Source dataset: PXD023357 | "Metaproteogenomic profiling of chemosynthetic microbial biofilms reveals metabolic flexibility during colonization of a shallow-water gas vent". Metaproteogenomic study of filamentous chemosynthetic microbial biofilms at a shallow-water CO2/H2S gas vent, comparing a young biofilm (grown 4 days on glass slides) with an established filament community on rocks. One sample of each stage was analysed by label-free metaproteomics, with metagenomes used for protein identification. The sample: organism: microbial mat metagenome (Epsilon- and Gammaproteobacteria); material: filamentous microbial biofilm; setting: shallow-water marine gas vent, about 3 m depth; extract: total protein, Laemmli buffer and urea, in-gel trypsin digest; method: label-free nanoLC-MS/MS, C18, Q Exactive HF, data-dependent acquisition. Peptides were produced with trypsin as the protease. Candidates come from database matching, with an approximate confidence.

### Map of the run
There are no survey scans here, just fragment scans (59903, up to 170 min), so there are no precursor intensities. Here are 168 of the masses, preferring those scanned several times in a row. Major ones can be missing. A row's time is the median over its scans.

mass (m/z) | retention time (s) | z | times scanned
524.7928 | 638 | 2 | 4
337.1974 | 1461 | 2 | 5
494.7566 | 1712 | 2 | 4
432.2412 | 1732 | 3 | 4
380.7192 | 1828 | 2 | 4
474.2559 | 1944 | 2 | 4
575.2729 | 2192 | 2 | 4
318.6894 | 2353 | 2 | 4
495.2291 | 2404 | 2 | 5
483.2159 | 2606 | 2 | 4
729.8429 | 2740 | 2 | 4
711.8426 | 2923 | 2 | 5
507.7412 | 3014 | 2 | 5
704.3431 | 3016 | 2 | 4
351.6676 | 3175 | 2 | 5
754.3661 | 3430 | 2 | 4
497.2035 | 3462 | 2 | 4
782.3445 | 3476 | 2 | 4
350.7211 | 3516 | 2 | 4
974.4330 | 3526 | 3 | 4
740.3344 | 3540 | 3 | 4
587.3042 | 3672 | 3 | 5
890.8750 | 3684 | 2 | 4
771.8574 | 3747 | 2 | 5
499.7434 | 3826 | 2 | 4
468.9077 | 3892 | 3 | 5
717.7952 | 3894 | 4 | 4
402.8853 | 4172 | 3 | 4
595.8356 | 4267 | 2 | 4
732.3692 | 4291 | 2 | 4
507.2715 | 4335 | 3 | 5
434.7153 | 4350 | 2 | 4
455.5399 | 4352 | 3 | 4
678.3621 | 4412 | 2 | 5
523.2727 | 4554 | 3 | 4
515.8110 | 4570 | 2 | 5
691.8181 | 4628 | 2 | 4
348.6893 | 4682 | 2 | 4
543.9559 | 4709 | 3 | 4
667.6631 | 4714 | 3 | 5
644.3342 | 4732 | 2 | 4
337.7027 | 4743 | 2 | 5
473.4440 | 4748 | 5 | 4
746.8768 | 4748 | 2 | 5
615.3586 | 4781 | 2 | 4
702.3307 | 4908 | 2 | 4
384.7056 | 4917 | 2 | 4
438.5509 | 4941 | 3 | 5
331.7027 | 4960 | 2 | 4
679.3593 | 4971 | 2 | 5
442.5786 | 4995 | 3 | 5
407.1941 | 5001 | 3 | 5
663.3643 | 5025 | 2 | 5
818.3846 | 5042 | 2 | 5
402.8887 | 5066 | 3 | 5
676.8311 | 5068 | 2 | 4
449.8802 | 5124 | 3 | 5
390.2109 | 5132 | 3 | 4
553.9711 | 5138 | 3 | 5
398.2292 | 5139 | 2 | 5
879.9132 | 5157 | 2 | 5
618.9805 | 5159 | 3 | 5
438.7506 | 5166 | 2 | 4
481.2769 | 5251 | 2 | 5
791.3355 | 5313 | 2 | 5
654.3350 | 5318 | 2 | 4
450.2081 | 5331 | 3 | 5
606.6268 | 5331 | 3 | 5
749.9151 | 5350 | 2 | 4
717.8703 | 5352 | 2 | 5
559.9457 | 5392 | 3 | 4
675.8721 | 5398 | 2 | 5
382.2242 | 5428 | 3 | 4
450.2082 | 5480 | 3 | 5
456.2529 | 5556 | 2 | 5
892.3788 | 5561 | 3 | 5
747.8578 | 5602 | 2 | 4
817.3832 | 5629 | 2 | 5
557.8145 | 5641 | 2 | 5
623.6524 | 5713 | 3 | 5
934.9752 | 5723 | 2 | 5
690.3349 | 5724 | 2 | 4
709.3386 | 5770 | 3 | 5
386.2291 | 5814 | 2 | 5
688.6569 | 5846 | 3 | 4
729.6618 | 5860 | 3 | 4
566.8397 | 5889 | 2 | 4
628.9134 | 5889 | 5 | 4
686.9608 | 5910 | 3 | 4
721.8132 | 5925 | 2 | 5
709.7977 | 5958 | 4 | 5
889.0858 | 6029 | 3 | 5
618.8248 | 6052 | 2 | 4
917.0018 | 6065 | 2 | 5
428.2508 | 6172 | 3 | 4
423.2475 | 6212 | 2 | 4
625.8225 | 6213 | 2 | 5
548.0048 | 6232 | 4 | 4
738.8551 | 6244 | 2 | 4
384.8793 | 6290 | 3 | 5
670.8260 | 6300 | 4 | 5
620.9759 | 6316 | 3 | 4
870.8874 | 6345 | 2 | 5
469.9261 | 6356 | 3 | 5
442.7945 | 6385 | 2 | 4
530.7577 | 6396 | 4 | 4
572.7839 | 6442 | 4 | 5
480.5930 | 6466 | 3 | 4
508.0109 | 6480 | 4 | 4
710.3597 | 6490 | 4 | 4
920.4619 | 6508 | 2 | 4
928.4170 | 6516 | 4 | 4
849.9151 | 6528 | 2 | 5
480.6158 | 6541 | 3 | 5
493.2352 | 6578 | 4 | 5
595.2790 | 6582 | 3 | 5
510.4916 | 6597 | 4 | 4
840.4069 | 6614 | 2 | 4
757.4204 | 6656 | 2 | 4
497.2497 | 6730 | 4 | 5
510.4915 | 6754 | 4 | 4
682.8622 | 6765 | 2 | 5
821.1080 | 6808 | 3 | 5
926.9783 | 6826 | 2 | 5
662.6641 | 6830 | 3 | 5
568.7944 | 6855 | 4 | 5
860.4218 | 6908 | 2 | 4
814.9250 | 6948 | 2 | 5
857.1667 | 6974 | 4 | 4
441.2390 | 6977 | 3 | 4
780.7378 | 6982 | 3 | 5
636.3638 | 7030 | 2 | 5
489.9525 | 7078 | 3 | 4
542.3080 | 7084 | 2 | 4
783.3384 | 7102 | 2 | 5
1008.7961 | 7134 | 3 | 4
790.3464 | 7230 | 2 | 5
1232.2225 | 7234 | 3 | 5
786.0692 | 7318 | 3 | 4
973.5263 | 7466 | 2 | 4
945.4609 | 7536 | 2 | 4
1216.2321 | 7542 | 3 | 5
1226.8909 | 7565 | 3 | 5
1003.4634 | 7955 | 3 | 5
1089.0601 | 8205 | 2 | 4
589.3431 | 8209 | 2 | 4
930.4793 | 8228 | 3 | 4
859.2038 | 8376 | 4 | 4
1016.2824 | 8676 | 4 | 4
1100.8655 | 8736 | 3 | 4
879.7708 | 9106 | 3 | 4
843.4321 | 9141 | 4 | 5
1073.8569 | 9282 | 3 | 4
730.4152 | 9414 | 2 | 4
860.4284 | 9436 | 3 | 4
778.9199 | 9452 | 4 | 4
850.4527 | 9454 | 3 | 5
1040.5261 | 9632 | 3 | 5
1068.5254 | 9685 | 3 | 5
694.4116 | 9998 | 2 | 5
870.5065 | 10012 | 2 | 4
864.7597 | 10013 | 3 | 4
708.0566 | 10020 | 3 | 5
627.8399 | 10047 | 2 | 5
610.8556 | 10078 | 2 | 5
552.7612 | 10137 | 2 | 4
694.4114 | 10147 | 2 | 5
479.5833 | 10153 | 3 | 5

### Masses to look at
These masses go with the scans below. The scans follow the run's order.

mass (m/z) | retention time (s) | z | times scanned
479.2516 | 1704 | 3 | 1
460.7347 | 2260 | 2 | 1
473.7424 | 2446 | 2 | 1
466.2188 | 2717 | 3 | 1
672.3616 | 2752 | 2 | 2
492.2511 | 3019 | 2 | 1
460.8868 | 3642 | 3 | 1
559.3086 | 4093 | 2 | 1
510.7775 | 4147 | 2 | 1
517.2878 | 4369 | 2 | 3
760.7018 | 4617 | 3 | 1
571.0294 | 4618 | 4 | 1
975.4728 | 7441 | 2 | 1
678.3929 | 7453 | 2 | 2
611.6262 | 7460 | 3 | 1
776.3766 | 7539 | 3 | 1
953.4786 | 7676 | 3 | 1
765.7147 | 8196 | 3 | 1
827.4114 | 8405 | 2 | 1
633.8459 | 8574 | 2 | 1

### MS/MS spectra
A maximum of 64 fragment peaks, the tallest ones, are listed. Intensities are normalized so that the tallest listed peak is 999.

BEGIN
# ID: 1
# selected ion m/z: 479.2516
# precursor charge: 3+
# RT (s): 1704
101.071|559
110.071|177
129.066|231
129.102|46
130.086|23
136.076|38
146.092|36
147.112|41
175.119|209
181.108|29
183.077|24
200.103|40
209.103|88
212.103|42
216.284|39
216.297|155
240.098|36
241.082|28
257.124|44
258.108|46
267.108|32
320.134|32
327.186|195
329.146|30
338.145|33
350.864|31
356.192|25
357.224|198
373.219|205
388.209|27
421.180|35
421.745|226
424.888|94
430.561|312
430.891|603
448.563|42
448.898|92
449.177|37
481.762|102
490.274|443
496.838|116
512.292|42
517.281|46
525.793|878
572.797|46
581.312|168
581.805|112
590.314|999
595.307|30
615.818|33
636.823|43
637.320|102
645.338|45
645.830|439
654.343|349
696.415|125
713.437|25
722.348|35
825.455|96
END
Ion assignments: {"175.12": "y1", "373.22": "y3", "713.44": "y6", "357.22": "y6++", "421.75": "y7++", "490.27": "y8++", "525.79": "y9++", "590.31": "y10++", "654.34": "y11++", "129.07": "b2", "257.12": "b3", "356.19": "y3-NH3", "512.29": "y4-NH3", "696.42": "y6-NH3", "825.46": "y7-NH3", "481.76": "y8-NH3++", "517.28": "y9-NH3++", "581.31": "y10-H2O++", "581.81": "y10-NH3++", "645.34": "y11-H2O++", "645.83": "y11-NH3++", "240.10": "b3-NH3", "101.07": "a2", "181.11": "internal AH-CO", "200.10": "internal AQ", "209.10": "internal AH", "258.11": "internal QE", "267.11": "internal HE", "320.13": "internal EAH-H2O", "329.15": "internal AQE", "338.15": "internal EAH", "110.07": "Imm-H"}
Candidates, best first:
  GAQEAHEAIRPTR | very high

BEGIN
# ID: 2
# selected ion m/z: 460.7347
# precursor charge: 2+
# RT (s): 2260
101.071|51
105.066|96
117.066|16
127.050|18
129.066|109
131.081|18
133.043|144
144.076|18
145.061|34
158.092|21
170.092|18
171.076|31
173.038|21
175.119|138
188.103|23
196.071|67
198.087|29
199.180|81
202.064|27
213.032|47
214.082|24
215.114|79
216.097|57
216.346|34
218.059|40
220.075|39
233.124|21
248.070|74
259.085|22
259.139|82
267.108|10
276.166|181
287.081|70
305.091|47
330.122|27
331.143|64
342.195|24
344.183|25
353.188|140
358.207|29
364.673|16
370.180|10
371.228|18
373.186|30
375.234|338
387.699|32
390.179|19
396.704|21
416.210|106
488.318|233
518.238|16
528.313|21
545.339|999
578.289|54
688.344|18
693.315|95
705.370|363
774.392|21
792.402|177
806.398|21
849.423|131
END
Ion assignments: {"175.12": "y1", "276.17": "y2", "375.23": "y3", "488.32": "y4", "545.34": "y5", "705.37": "y6", "353.19": "y6++", "792.40": "y7", "396.70": "y7++", "849.42": "y8", "129.07": "b2", "216.10": "b3", "158.09": "y1-NH3", "259.14": "y2-NH3", "358.21": "y3-NH3", "528.31": "y5-NH3", "688.34": "y6-NH3", "344.18": "y6-H2O++", "774.39": "y7-H2O", "387.70": "y7-H2O++", "416.21": "y8-H2O++", "198.09": "b3-H2O", "101.07": "a2", "188.10": "a3", "117.07": "internal GS-CO", "127.05": "internal GS-H2O", "145.06": "internal GS", "218.06": "internal C[Carbamidomethyl]G", "220.08": "internal SC[Carbamidomethyl]-CO", "248.07": "internal SC[Carbamidomethyl]", "287.08": "internal GSC[Carbamidomethyl]-H2O", "305.09": "internal GSC[Carbamidomethyl]", "331.14": "internal C[Carbamidomethyl]GL", "371.23": "internal GLVT", "133.04": "Imm-C(cam)"}
Candidates, best first:
  AGSC[Carbamidomethyl]GLVTR | very high

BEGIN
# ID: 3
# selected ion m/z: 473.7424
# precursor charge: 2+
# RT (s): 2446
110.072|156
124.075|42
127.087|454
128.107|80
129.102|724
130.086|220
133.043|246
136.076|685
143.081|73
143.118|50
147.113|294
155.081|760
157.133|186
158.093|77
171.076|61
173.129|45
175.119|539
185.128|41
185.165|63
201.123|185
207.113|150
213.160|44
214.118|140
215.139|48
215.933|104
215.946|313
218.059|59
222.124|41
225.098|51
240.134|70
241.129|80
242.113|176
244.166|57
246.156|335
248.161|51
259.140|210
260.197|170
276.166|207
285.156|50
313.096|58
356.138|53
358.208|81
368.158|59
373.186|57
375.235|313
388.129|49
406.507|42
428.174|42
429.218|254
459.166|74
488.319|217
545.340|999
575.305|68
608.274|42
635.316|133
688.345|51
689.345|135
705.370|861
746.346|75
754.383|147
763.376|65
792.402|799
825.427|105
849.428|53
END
Relative to scan 2, this peptide measures about 26.02 Da heavier. Shared peaks include scan 2's y1, y2, y3, y4, y5, y6, y7 and y8. Shifted by that mass: that scan's b2 to 155.08, b3 to 242.11.
Ion assignments: {"175.12": "y1", "276.17": "y2", "375.24": "y3", "488.32": "y4", "545.34": "y5", "705.37": "y6", "792.40": "y7", "849.43": "y8", "155.08": "b2", "242.11": "b3", "459.17": "b5", "158.09": "y1-NH3", "259.14": "y2-NH3", "358.21": "y3-NH3", "688.35": "y6-NH3", "127.09": "a2", "214.12": "a3", "173.13": "internal VT-CO", "185.17": "internal LV-CO", "201.12": "internal VT", "213.16": "internal LV", "218.06": "internal C[Carbamidomethyl]G", "133.04": "Imm-C(cam)"}
Candidates, best first:
  [Delta:H(2)C(2)]-AGSC[Carbamidomethyl]GLVTR | high

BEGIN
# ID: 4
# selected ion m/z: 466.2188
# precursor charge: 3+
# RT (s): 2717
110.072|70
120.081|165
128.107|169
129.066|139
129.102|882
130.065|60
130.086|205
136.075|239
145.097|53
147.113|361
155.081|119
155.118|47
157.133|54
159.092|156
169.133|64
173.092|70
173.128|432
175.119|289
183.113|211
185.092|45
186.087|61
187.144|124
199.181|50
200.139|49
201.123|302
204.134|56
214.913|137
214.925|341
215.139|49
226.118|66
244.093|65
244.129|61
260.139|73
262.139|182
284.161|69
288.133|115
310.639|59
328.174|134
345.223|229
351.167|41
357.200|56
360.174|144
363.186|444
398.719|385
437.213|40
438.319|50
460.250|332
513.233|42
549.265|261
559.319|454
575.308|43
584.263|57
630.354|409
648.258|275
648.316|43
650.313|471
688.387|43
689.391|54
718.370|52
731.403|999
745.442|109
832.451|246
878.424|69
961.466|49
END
Ion assignments: {"147.11": "y1", "262.14": "y2", "363.19": "y3", "549.27": "y4", "650.31": "y5", "878.42": "y7", "513.23": "y8++", "129.07": "b2", "244.09": "b3", "129.10": "y1-H2O", "130.09": "y1-NH3", "244.13": "y2-H2O", "173.09": "y3-H2O++", "961.47": "y8-CH4SO", "584.26": "b6-CH4SO", "159.09": "Imm-W"}
Candidates, best first:
  AGDKM[Oxidation]EVTWTDK | very high

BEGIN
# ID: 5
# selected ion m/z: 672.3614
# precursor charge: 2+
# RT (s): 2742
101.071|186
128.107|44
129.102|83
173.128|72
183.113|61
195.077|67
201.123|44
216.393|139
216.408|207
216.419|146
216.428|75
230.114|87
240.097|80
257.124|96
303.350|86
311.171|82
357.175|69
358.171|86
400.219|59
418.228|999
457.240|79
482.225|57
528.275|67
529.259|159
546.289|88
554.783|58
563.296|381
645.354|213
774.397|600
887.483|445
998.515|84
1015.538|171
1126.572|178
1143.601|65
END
Ion assignments: {"546.29": "y4", "645.35": "y5", "887.48": "y7", "1015.54": "y9", "400.22": "b4", "457.24": "b5", "528.28": "y4-H2O", "529.26": "y4-NH3", "998.52": "y9-NH3", "311.17": "b3-H2O", "230.11": "internal TAG"}
Candidates, best first:
  NLTAGEIVEQ[Deamidated]LR | low
  NLTAGEIVEQ[Deamidated]IR | low

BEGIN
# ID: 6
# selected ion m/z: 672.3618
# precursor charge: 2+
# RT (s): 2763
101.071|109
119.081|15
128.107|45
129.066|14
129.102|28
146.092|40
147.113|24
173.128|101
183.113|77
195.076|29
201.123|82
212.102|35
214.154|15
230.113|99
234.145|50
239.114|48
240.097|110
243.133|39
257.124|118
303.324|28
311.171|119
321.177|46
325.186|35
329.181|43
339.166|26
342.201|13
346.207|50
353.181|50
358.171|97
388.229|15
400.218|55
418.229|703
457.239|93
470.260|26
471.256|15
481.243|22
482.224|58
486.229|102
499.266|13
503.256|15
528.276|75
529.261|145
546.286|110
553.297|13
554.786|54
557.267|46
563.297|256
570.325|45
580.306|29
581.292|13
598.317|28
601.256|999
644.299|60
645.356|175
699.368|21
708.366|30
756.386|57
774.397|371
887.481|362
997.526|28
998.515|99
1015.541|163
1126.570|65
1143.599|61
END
Ion assignments: {"546.29": "y4", "645.36": "y5", "774.40": "y6", "887.48": "y7", "1015.54": "y9", "329.18": "b3", "400.22": "b4", "457.24": "b5", "570.33": "b6", "699.37": "b7", "528.28": "y4-H2O", "529.26": "y4-NH3", "756.39": "y6-H2O", "997.53": "y9-H2O", "998.52": "y9-NH3", "499.27": "y9-H2O++", "311.17": "b3-H2O", "553.30": "b6-NH3", "212.10": "internal TAG-H2O", "230.11": "internal TAG", "342.20": "internal IEV"}
Candidates, best first:
  NLTAGIEVEQ[Deamidated]LR | moderate

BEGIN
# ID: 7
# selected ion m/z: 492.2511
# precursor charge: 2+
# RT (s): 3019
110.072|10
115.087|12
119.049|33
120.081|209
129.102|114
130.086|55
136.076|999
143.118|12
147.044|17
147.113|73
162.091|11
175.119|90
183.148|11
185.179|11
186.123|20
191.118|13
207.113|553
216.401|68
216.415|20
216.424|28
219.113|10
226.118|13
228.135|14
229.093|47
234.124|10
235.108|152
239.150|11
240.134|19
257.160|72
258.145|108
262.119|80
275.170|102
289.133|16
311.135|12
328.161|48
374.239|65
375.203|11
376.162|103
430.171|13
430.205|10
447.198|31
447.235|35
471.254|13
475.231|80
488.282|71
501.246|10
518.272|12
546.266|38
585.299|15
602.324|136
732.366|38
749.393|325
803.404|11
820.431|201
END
Ion assignments: {"147.11": "y1", "275.17": "y2", "374.24": "y3", "488.28": "y4", "602.32": "y5", "749.39": "y6", "375.20": "y6++", "820.43": "y7", "235.11": "b2", "129.10": "y1-H2O", "130.09": "y1-NH3", "257.16": "y2-H2O", "258.15": "y2-NH3", "471.25": "y4-NH3", "585.30": "y5-NH3", "732.37": "y6-NH3", "803.40": "y7-NH3", "207.11": "a2", "191.12": "internal AF-CO", "219.11": "internal AF", "228.14": "internal VQ", "229.09": "internal NN", "234.12": "internal FN-CO", "262.12": "internal FN", "328.16": "internal NNV", "376.16": "internal FNN", "447.20": "internal AFNN", "475.23": "internal FNNV", "120.08": "Imm-F", "136.08": "Imm-Y"}
Candidates, best first:
  YAFNNVQK | very high

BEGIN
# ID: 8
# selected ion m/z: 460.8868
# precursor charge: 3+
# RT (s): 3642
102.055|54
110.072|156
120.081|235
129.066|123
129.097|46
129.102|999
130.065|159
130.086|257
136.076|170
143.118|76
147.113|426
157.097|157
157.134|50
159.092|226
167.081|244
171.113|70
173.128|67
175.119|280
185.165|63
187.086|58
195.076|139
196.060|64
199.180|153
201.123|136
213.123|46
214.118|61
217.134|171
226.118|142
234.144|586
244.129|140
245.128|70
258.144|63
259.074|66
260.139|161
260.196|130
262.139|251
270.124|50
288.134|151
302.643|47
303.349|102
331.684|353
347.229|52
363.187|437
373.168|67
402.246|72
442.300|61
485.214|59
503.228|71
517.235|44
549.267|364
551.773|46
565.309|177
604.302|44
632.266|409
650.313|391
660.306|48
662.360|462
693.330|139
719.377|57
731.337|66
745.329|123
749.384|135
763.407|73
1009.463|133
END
Compared with scan 4, the neutral mass is about 16.00 Da lighter. The peaks in common include scan 4's b2, y1, y2, y3, y4 and y5.
Ion assignments: {"147.11": "y1", "262.14": "y2", "363.19": "y3", "549.27": "y4", "650.31": "y5", "749.38": "y6", "1009.46": "y8", "129.07": "b2", "503.23": "b5", "632.27": "b6", "731.34": "b7", "129.10": "y1-H2O", "130.09": "y1-NH3", "244.13": "y2-H2O", "485.21": "b5-H2O", "102.06": "Imm-E", "159.09": "Imm-W"}
Candidates, best first:
  AGDKMEVTWTDK | very high

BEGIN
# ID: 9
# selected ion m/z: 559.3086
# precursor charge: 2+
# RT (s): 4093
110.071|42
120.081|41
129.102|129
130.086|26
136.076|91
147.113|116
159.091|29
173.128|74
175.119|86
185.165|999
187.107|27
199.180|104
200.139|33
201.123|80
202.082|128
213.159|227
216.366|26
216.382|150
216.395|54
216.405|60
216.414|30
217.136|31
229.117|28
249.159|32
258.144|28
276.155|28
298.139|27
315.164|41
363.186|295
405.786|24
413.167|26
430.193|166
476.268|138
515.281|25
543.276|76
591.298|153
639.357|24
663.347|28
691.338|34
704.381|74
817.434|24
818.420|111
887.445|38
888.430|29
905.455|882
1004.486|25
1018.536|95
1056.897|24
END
Ion assignments: {"147.11": "y1", "276.16": "y2", "363.19": "y3", "476.27": "y4", "591.30": "y5", "704.38": "y6", "818.42": "y7", "905.46": "y8", "1018.54": "y9", "213.16": "b2", "129.10": "y1-H2O", "130.09": "y1-NH3", "258.14": "y2-H2O", "887.45": "y8-H2O", "888.43": "y8-NH3", "185.17": "a2", "173.13": "internal IS-CO", "201.12": "internal IS", "202.08": "internal SN", "229.12": "internal LD", "315.16": "internal ISN", "430.19": "internal SNLD"}
Candidates, best first:
  VISNLDISEK | very high

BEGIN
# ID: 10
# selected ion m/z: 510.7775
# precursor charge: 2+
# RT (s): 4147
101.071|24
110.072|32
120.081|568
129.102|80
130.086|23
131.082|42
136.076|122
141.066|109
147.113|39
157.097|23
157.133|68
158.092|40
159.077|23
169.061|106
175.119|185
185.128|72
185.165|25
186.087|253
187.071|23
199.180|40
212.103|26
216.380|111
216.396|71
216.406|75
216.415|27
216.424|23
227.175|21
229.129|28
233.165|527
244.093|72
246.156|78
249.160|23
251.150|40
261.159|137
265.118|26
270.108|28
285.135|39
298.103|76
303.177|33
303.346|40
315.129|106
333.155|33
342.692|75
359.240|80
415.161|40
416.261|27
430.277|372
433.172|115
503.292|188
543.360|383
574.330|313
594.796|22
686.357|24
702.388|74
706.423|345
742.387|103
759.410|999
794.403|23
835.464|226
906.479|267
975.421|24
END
Ion assignments: {"175.12": "y1", "246.16": "y2", "359.24": "y3", "430.28": "y4", "543.36": "y5", "706.42": "y6", "835.46": "y7", "186.09": "b2", "315.13": "b3", "229.13": "y2-NH3", "169.06": "b2-NH3", "298.10": "b3-NH3", "158.09": "a2", "136.08": "Imm-Y"}
Candidates, best first:
  ANEYIAIAR | very high

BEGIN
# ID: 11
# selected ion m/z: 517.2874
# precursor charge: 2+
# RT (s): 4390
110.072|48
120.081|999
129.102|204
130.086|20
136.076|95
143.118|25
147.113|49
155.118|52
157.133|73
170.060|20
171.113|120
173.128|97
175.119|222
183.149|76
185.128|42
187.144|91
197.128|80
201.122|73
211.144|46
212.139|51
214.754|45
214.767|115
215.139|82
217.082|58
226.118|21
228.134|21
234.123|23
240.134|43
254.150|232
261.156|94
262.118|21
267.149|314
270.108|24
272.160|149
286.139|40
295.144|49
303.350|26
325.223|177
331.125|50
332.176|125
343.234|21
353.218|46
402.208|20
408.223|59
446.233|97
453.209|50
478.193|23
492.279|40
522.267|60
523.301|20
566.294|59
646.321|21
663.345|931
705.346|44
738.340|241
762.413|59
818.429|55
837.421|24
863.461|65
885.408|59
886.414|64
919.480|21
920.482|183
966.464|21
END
Ion assignments: {"175.12": "y1", "453.21": "y3", "566.29": "y4", "663.35": "y5", "332.18": "y5++", "762.41": "y6", "863.46": "y7", "920.48": "y8", "171.11": "b2", "272.16": "b3", "646.32": "y5-NH3", "254.15": "b3-H2O", "353.22": "b4-H2O", "143.12": "a2", "136.08": "Imm-Y"}
Candidates, best first:
  IGTVPIYDR | very high

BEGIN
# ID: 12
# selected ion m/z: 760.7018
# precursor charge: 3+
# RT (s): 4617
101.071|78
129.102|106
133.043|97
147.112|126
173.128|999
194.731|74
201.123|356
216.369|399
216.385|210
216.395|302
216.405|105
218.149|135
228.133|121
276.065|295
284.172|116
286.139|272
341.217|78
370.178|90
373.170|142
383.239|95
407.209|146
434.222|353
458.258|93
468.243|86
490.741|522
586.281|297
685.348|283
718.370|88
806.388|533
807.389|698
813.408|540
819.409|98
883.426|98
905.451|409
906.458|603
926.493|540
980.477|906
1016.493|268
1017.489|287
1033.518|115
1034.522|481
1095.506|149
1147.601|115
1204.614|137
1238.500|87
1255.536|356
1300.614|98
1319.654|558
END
Ion assignments: {"147.11": "y1", "284.17": "y2", "383.24": "y3", "883.43": "y8", "980.48": "y9", "490.74": "y9++", "1095.51": "y10", "1255.54": "y11", "586.28": "b5", "685.35": "b6", "813.41": "b7", "407.21": "b7++", "926.49": "b8", "1300.61": "b11", "129.10": "y1-H2O", "1238.50": "y11-NH3", "341.22": "internal VQI", "101.07": "Imm-Q", "133.04": "Imm-C(cam)"}
Candidates, best first:
  DKDQVVQIVC[Carbamidomethyl]DPADNAEVHK | very high

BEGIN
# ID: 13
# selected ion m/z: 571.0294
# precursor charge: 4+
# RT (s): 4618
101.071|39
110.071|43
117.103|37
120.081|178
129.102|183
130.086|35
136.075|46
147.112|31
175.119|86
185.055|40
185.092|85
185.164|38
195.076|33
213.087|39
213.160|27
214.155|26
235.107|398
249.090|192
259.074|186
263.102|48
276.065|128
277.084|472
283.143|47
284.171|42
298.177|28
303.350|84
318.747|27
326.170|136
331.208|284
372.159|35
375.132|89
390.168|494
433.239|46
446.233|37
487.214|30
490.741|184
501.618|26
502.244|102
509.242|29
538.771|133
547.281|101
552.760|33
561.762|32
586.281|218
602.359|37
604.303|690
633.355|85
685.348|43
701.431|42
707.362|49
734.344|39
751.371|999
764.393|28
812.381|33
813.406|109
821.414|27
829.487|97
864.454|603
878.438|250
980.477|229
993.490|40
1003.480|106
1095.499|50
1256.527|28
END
Ion assignments: {"147.11": "y1", "284.17": "y2", "812.38": "y7", "980.48": "y9", "490.74": "y9++", "1095.50": "y10", "734.34": "y13++", "487.21": "b4", "586.28": "b5", "685.35": "b6", "813.41": "b7", "129.10": "y1-H2O", "130.09": "y1-NH3", "235.11": "b4-H2O++", "101.07": "Imm-Q", "110.07": "Imm-H"}
Candidates, best first:
  DKDQVVQIVC[Carbamidomethyl]DPADNAEVHK as its M+1 isotope | high

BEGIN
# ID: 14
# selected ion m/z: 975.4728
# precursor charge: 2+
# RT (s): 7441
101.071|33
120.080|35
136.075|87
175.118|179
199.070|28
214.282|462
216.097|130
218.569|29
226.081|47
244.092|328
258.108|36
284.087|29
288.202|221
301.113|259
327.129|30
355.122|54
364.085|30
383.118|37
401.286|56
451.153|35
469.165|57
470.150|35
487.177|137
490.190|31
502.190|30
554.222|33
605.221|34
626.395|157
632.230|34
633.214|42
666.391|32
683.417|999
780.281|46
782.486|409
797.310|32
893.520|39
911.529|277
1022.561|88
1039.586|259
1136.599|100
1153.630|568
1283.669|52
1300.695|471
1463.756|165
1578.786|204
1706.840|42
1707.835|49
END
Ion assignments: {"175.12": "y1", "288.20": "y2", "401.29": "y3", "626.40": "y5", "683.42": "y6", "782.49": "y7", "911.53": "y8", "1039.59": "y9", "1153.63": "y10", "1300.70": "y11", "1463.76": "y12", "1578.79": "y13", "1706.84": "y15", "244.09": "b2", "301.11": "b3", "487.18": "b5", "797.31": "b7", "666.39": "y6-NH3", "893.52": "y8-H2O", "1022.56": "y9-NH3", "1136.60": "y10-NH3", "1283.67": "y11-NH3", "226.08": "b2-H2O", "284.09": "b3-NH3", "355.12": "b4-NH3", "469.17": "b5-H2O", "470.15": "b5-NH3", "632.23": "b6-H2O", "633.21": "b6-NH3", "780.28": "b7-NH3", "216.10": "a2", "258.11": "internal QE", "101.07": "Imm-Q", "120.08": "Imm-F", "136.08": "Imm-Y", "1707.84": "y15 13C"}
Candidates, best first:
  NEGADYFNQEVGPQILR | very high

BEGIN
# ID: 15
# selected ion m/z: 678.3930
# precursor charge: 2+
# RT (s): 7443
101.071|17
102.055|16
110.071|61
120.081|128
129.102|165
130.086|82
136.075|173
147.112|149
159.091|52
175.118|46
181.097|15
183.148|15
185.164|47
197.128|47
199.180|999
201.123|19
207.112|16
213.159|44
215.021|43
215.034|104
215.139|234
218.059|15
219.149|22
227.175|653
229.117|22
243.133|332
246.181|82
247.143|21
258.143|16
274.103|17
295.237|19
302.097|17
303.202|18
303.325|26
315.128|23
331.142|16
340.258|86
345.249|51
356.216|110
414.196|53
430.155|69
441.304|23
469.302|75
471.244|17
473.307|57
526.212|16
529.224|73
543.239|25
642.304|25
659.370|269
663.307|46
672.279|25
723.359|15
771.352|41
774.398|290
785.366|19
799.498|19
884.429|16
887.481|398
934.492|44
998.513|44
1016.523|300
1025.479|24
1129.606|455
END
Ion assignments: {"147.11": "y1", "246.18": "y2", "345.25": "y3", "473.31": "y4", "659.37": "y6", "774.40": "y7", "887.48": "y8", "1016.52": "y9", "1129.61": "y10", "227.18": "b2", "340.26": "b3", "469.30": "b4", "129.10": "y1-H2O", "130.09": "y1-NH3", "998.51": "y9-H2O", "199.18": "a2", "441.30": "a4", "201.12": "internal LD-CO", "215.14": "internal LE-CO", "229.12": "internal LD", "243.13": "internal LE", "302.10": "internal DGE", "315.13": "internal GEQ", "356.22": "internal ILE", "414.20": "internal GEQV", "430.16": "internal DGEQ", "471.24": "internal LELD", "101.07": "Imm-Q", "102.06": "Imm-E"}
Candidates, best first:
  LILELDGEQVVK | very high

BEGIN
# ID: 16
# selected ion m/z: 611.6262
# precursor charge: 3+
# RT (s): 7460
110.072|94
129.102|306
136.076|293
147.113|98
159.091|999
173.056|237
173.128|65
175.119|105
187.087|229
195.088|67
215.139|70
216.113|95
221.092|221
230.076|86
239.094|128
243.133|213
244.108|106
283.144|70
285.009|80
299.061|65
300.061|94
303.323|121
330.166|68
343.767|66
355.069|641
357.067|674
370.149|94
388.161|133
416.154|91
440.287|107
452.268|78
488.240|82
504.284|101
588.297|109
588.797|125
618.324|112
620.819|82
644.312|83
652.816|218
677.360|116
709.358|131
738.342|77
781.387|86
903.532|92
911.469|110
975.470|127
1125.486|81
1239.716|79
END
Ion assignments: {"147.11": "y1", "504.28": "y4", "618.32": "y5", "781.39": "y6", "975.47": "y8", "488.24": "y8++", "588.30": "y10++", "652.82": "y11++", "709.36": "y12++", "173.06": "b2", "230.08": "b3", "416.15": "b4", "129.10": "y1-H2O", "440.29": "y4-CH4SO", "911.47": "y8-CH4SO", "620.82": "y11-CH4SO++", "677.36": "y12-CH4SO++", "388.16": "a4", "330.17": "internal IES", "110.07": "Imm-H", "136.08": "Imm-Y", "159.09": "Imm-W", "588.80": "y10++ 13C"}
Candidates, best first:
  DGGWIESIGHYNPM[Oxidation]IK | very high

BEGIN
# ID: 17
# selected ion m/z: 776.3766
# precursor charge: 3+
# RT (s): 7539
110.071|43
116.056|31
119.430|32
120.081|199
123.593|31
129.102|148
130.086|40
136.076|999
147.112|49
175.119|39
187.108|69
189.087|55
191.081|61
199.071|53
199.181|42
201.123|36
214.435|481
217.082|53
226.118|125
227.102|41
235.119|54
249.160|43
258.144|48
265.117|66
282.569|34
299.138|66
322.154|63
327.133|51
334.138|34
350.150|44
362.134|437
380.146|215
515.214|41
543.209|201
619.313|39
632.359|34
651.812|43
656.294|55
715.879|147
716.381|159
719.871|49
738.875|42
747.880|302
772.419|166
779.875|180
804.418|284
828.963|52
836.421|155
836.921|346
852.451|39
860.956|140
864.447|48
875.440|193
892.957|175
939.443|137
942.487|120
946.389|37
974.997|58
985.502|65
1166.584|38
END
Ion assignments: {"175.12": "y1", "939.44": "y7", "779.88": "y14++", "836.42": "y15++", "892.96": "y16++", "217.08": "b2", "380.15": "b3", "543.21": "b4", "656.29": "b5", "199.07": "b2-H2O", "362.13": "b3-H2O", "189.09": "a2", "515.21": "a4", "226.12": "internal AGP", "258.14": "internal GTV", "110.07": "Imm-H", "136.08": "Imm-Y"}
Candidates, best first:
  DTYYIIGTVAGPHPYPM[Dioxidation]MIR | very low
  DTYYIIGTVAGPHPYPMM[Dioxidation]IR | very low

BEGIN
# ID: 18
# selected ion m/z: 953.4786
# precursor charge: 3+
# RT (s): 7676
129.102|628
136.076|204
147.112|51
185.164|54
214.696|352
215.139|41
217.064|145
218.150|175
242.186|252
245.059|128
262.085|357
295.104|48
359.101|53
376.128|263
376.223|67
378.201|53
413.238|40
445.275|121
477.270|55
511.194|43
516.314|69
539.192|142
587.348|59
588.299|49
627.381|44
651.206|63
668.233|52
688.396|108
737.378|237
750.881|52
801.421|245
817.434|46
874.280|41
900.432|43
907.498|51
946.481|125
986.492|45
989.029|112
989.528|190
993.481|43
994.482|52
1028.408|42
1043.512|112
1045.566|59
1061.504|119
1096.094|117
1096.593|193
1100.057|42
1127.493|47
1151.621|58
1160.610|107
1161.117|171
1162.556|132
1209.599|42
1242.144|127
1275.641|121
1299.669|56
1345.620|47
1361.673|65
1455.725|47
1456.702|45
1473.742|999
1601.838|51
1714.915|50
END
Ion assignments: {"147.11": "y1", "218.15": "y2", "445.28": "y4", "516.31": "y5", "587.35": "y6", "688.40": "y7", "817.43": "y8", "946.48": "y9", "1061.50": "y10", "1162.56": "y11", "1275.64": "y12", "1473.74": "y14", "737.38": "y14++", "1601.84": "y15", "801.42": "y15++", "1714.92": "y16", "907.50": "y17++", "989.03": "y18++", "1045.57": "y19++", "1096.09": "y20++", "1160.61": "y21++", "1242.14": "y22++", "262.09": "b2", "376.13": "b3", "539.19": "b4", "668.23": "b5", "129.10": "y1-H2O", "1455.73": "y14-H2O", "1456.70": "y14-NH3", "1151.62": "y21-H2O++", "245.06": "b2-NH3", "359.10": "b3-NH3", "651.21": "b5-NH3", "1028.41": "b8-NH3", "511.19": "a4", "215.14": "internal TL", "242.19": "internal LK", "376.22": "internal LYV", "378.20": "internal TLY", "413.24": "internal PTLT", "477.27": "internal TLYV", "136.08": "Imm-Y", "989.53": "y18++ 13C", "1096.59": "y20++ 13C", "1161.12": "y21++ 13C"}
Candidates, best first:
  M[Oxidation]NNYETLYVLKPTLTDEETAANIAK | very high

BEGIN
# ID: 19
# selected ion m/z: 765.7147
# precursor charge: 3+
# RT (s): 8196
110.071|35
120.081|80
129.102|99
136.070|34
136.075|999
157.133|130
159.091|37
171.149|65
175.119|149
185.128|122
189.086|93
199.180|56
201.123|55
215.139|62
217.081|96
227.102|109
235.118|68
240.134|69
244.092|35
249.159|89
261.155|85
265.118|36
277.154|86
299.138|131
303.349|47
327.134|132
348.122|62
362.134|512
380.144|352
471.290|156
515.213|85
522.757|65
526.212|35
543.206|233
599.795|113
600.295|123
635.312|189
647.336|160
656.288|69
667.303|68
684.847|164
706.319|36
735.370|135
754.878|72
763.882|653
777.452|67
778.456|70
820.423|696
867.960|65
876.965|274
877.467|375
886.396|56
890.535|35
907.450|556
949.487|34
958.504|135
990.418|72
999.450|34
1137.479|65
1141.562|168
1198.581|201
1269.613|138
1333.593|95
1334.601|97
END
Ion assignments: {"175.12": "y1", "647.34": "y5", "907.45": "y7", "522.76": "y8++", "1141.56": "y9", "1198.58": "y10", "599.80": "y10++", "1269.61": "y11", "635.31": "y11++", "684.85": "y12++", "735.37": "y13++", "763.88": "y14++", "820.42": "y15++", "876.97": "y16++", "958.50": "y17++", "217.08": "b2", "380.14": "b3", "543.21": "b4", "656.29": "b5", "754.88": "y14-H2O++", "867.96": "y16-H2O++", "949.49": "y17-H2O++", "362.13": "b3-H2O", "189.09": "a2", "515.21": "a4", "201.12": "internal TV", "235.12": "internal PH", "249.16": "internal YI-CO", "265.12": "internal TY", "277.15": "internal YI", "299.14": "internal YY-CO", "327.13": "internal YY", "110.07": "Imm-H", "136.08": "Imm-Y", "600.30": "y10++ 13C", "877.47": "y16++ 13C"}
Candidates, best first:
  DTYYIIGTVAGPHPYPMMIR | very high

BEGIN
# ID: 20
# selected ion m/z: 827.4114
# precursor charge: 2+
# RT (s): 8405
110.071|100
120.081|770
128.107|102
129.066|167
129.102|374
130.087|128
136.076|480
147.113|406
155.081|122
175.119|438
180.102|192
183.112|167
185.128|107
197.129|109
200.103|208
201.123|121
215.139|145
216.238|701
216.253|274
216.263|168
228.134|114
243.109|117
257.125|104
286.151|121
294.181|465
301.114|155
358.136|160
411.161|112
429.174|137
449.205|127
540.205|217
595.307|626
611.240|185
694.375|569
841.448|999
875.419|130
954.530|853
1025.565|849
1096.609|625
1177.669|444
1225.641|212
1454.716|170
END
Ion assignments: {"147.11": "y1", "294.18": "y2", "595.31": "y5", "694.38": "y6", "841.45": "y7", "954.53": "y8", "1025.57": "y9", "1096.61": "y10", "1225.64": "y11", "1454.72": "y14", "129.07": "b2", "200.10": "b3", "257.13": "b4", "429.17": "b6", "129.10": "y1-H2O", "130.09": "y1-NH3", "411.16": "b6-H2O", "540.21": "b7-H2O", "611.24": "b8-H2O", "185.13": "internal AL", "243.11": "internal GAGG", "301.11": "internal AGGD", "449.21": "internal FVSD", "120.08": "Imm-F"}
Candidates, best first:
  AGAGGDEAALFVSDVFK | very high

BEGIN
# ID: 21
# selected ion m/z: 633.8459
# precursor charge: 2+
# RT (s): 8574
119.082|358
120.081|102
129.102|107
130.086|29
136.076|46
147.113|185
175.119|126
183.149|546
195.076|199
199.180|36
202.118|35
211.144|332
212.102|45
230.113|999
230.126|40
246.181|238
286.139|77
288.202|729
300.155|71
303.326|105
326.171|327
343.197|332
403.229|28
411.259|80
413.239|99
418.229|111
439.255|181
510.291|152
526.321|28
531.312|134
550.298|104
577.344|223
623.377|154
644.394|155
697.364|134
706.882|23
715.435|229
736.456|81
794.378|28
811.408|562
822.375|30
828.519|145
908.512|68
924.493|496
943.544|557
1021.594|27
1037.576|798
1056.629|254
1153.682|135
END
Ion assignments: {"175.12": "y1", "288.20": "y2", "403.23": "y3", "550.30": "y4", "697.36": "y5", "811.41": "y6", "924.49": "y7", "1037.58": "y8", "230.11": "b2", "343.20": "b3", "794.38": "y6-NH3", "510.29": "y8-H2O++", "212.10": "b2-H2O", "326.17": "b3-NH3", "439.26": "b4-NH3", "202.12": "a2", "120.08": "Imm-F"}
Candidates, best first:
  TQLINFFDIR | very high

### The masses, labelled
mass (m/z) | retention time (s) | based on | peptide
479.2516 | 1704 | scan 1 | GAQEAHEAIRPTR
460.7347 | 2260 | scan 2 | AGSC[Carbamidomethyl]GLVTR
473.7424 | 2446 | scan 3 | [Delta:H(2)C(2)]-AGSC[Carbamidomethyl]GLVTR
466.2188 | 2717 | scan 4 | AGDKM[Oxidation]EVTWTDK
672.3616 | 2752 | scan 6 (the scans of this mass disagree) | NLTAGIEVEQ[Deamidated]LR (uncertain)
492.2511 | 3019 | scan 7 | YAFNNVQK
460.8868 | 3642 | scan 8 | AGDKMEVTWTDK
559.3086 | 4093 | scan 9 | VISNLDISEK
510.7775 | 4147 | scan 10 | ANEYIAIAR
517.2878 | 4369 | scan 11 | IGTVPIYDR
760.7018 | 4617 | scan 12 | DKDQVVQIVC[Carbamidomethyl]DPADNAEVHK
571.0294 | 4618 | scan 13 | DKDQVVQIVC[Carbamidomethyl]DPADNAEVHK as its M+1 isotope
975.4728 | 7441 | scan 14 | NEGADYFNQEVGPQILR
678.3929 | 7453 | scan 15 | LILELDGEQVVK
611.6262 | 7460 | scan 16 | DGGWIESIGHYNPM[Oxidation]IK
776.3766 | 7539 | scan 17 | DTYYIIGTVAGPHPYPM[Dioxidation]MIR (only a guess)
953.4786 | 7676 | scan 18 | M[Oxidation]NNYETLYVLKPTLTDEETAANIAK
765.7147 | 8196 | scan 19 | DTYYIIGTVAGPHPYPMMIR
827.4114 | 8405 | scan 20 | AGAGGDEAALFVSDVFK
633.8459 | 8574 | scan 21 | TQLINFFDIR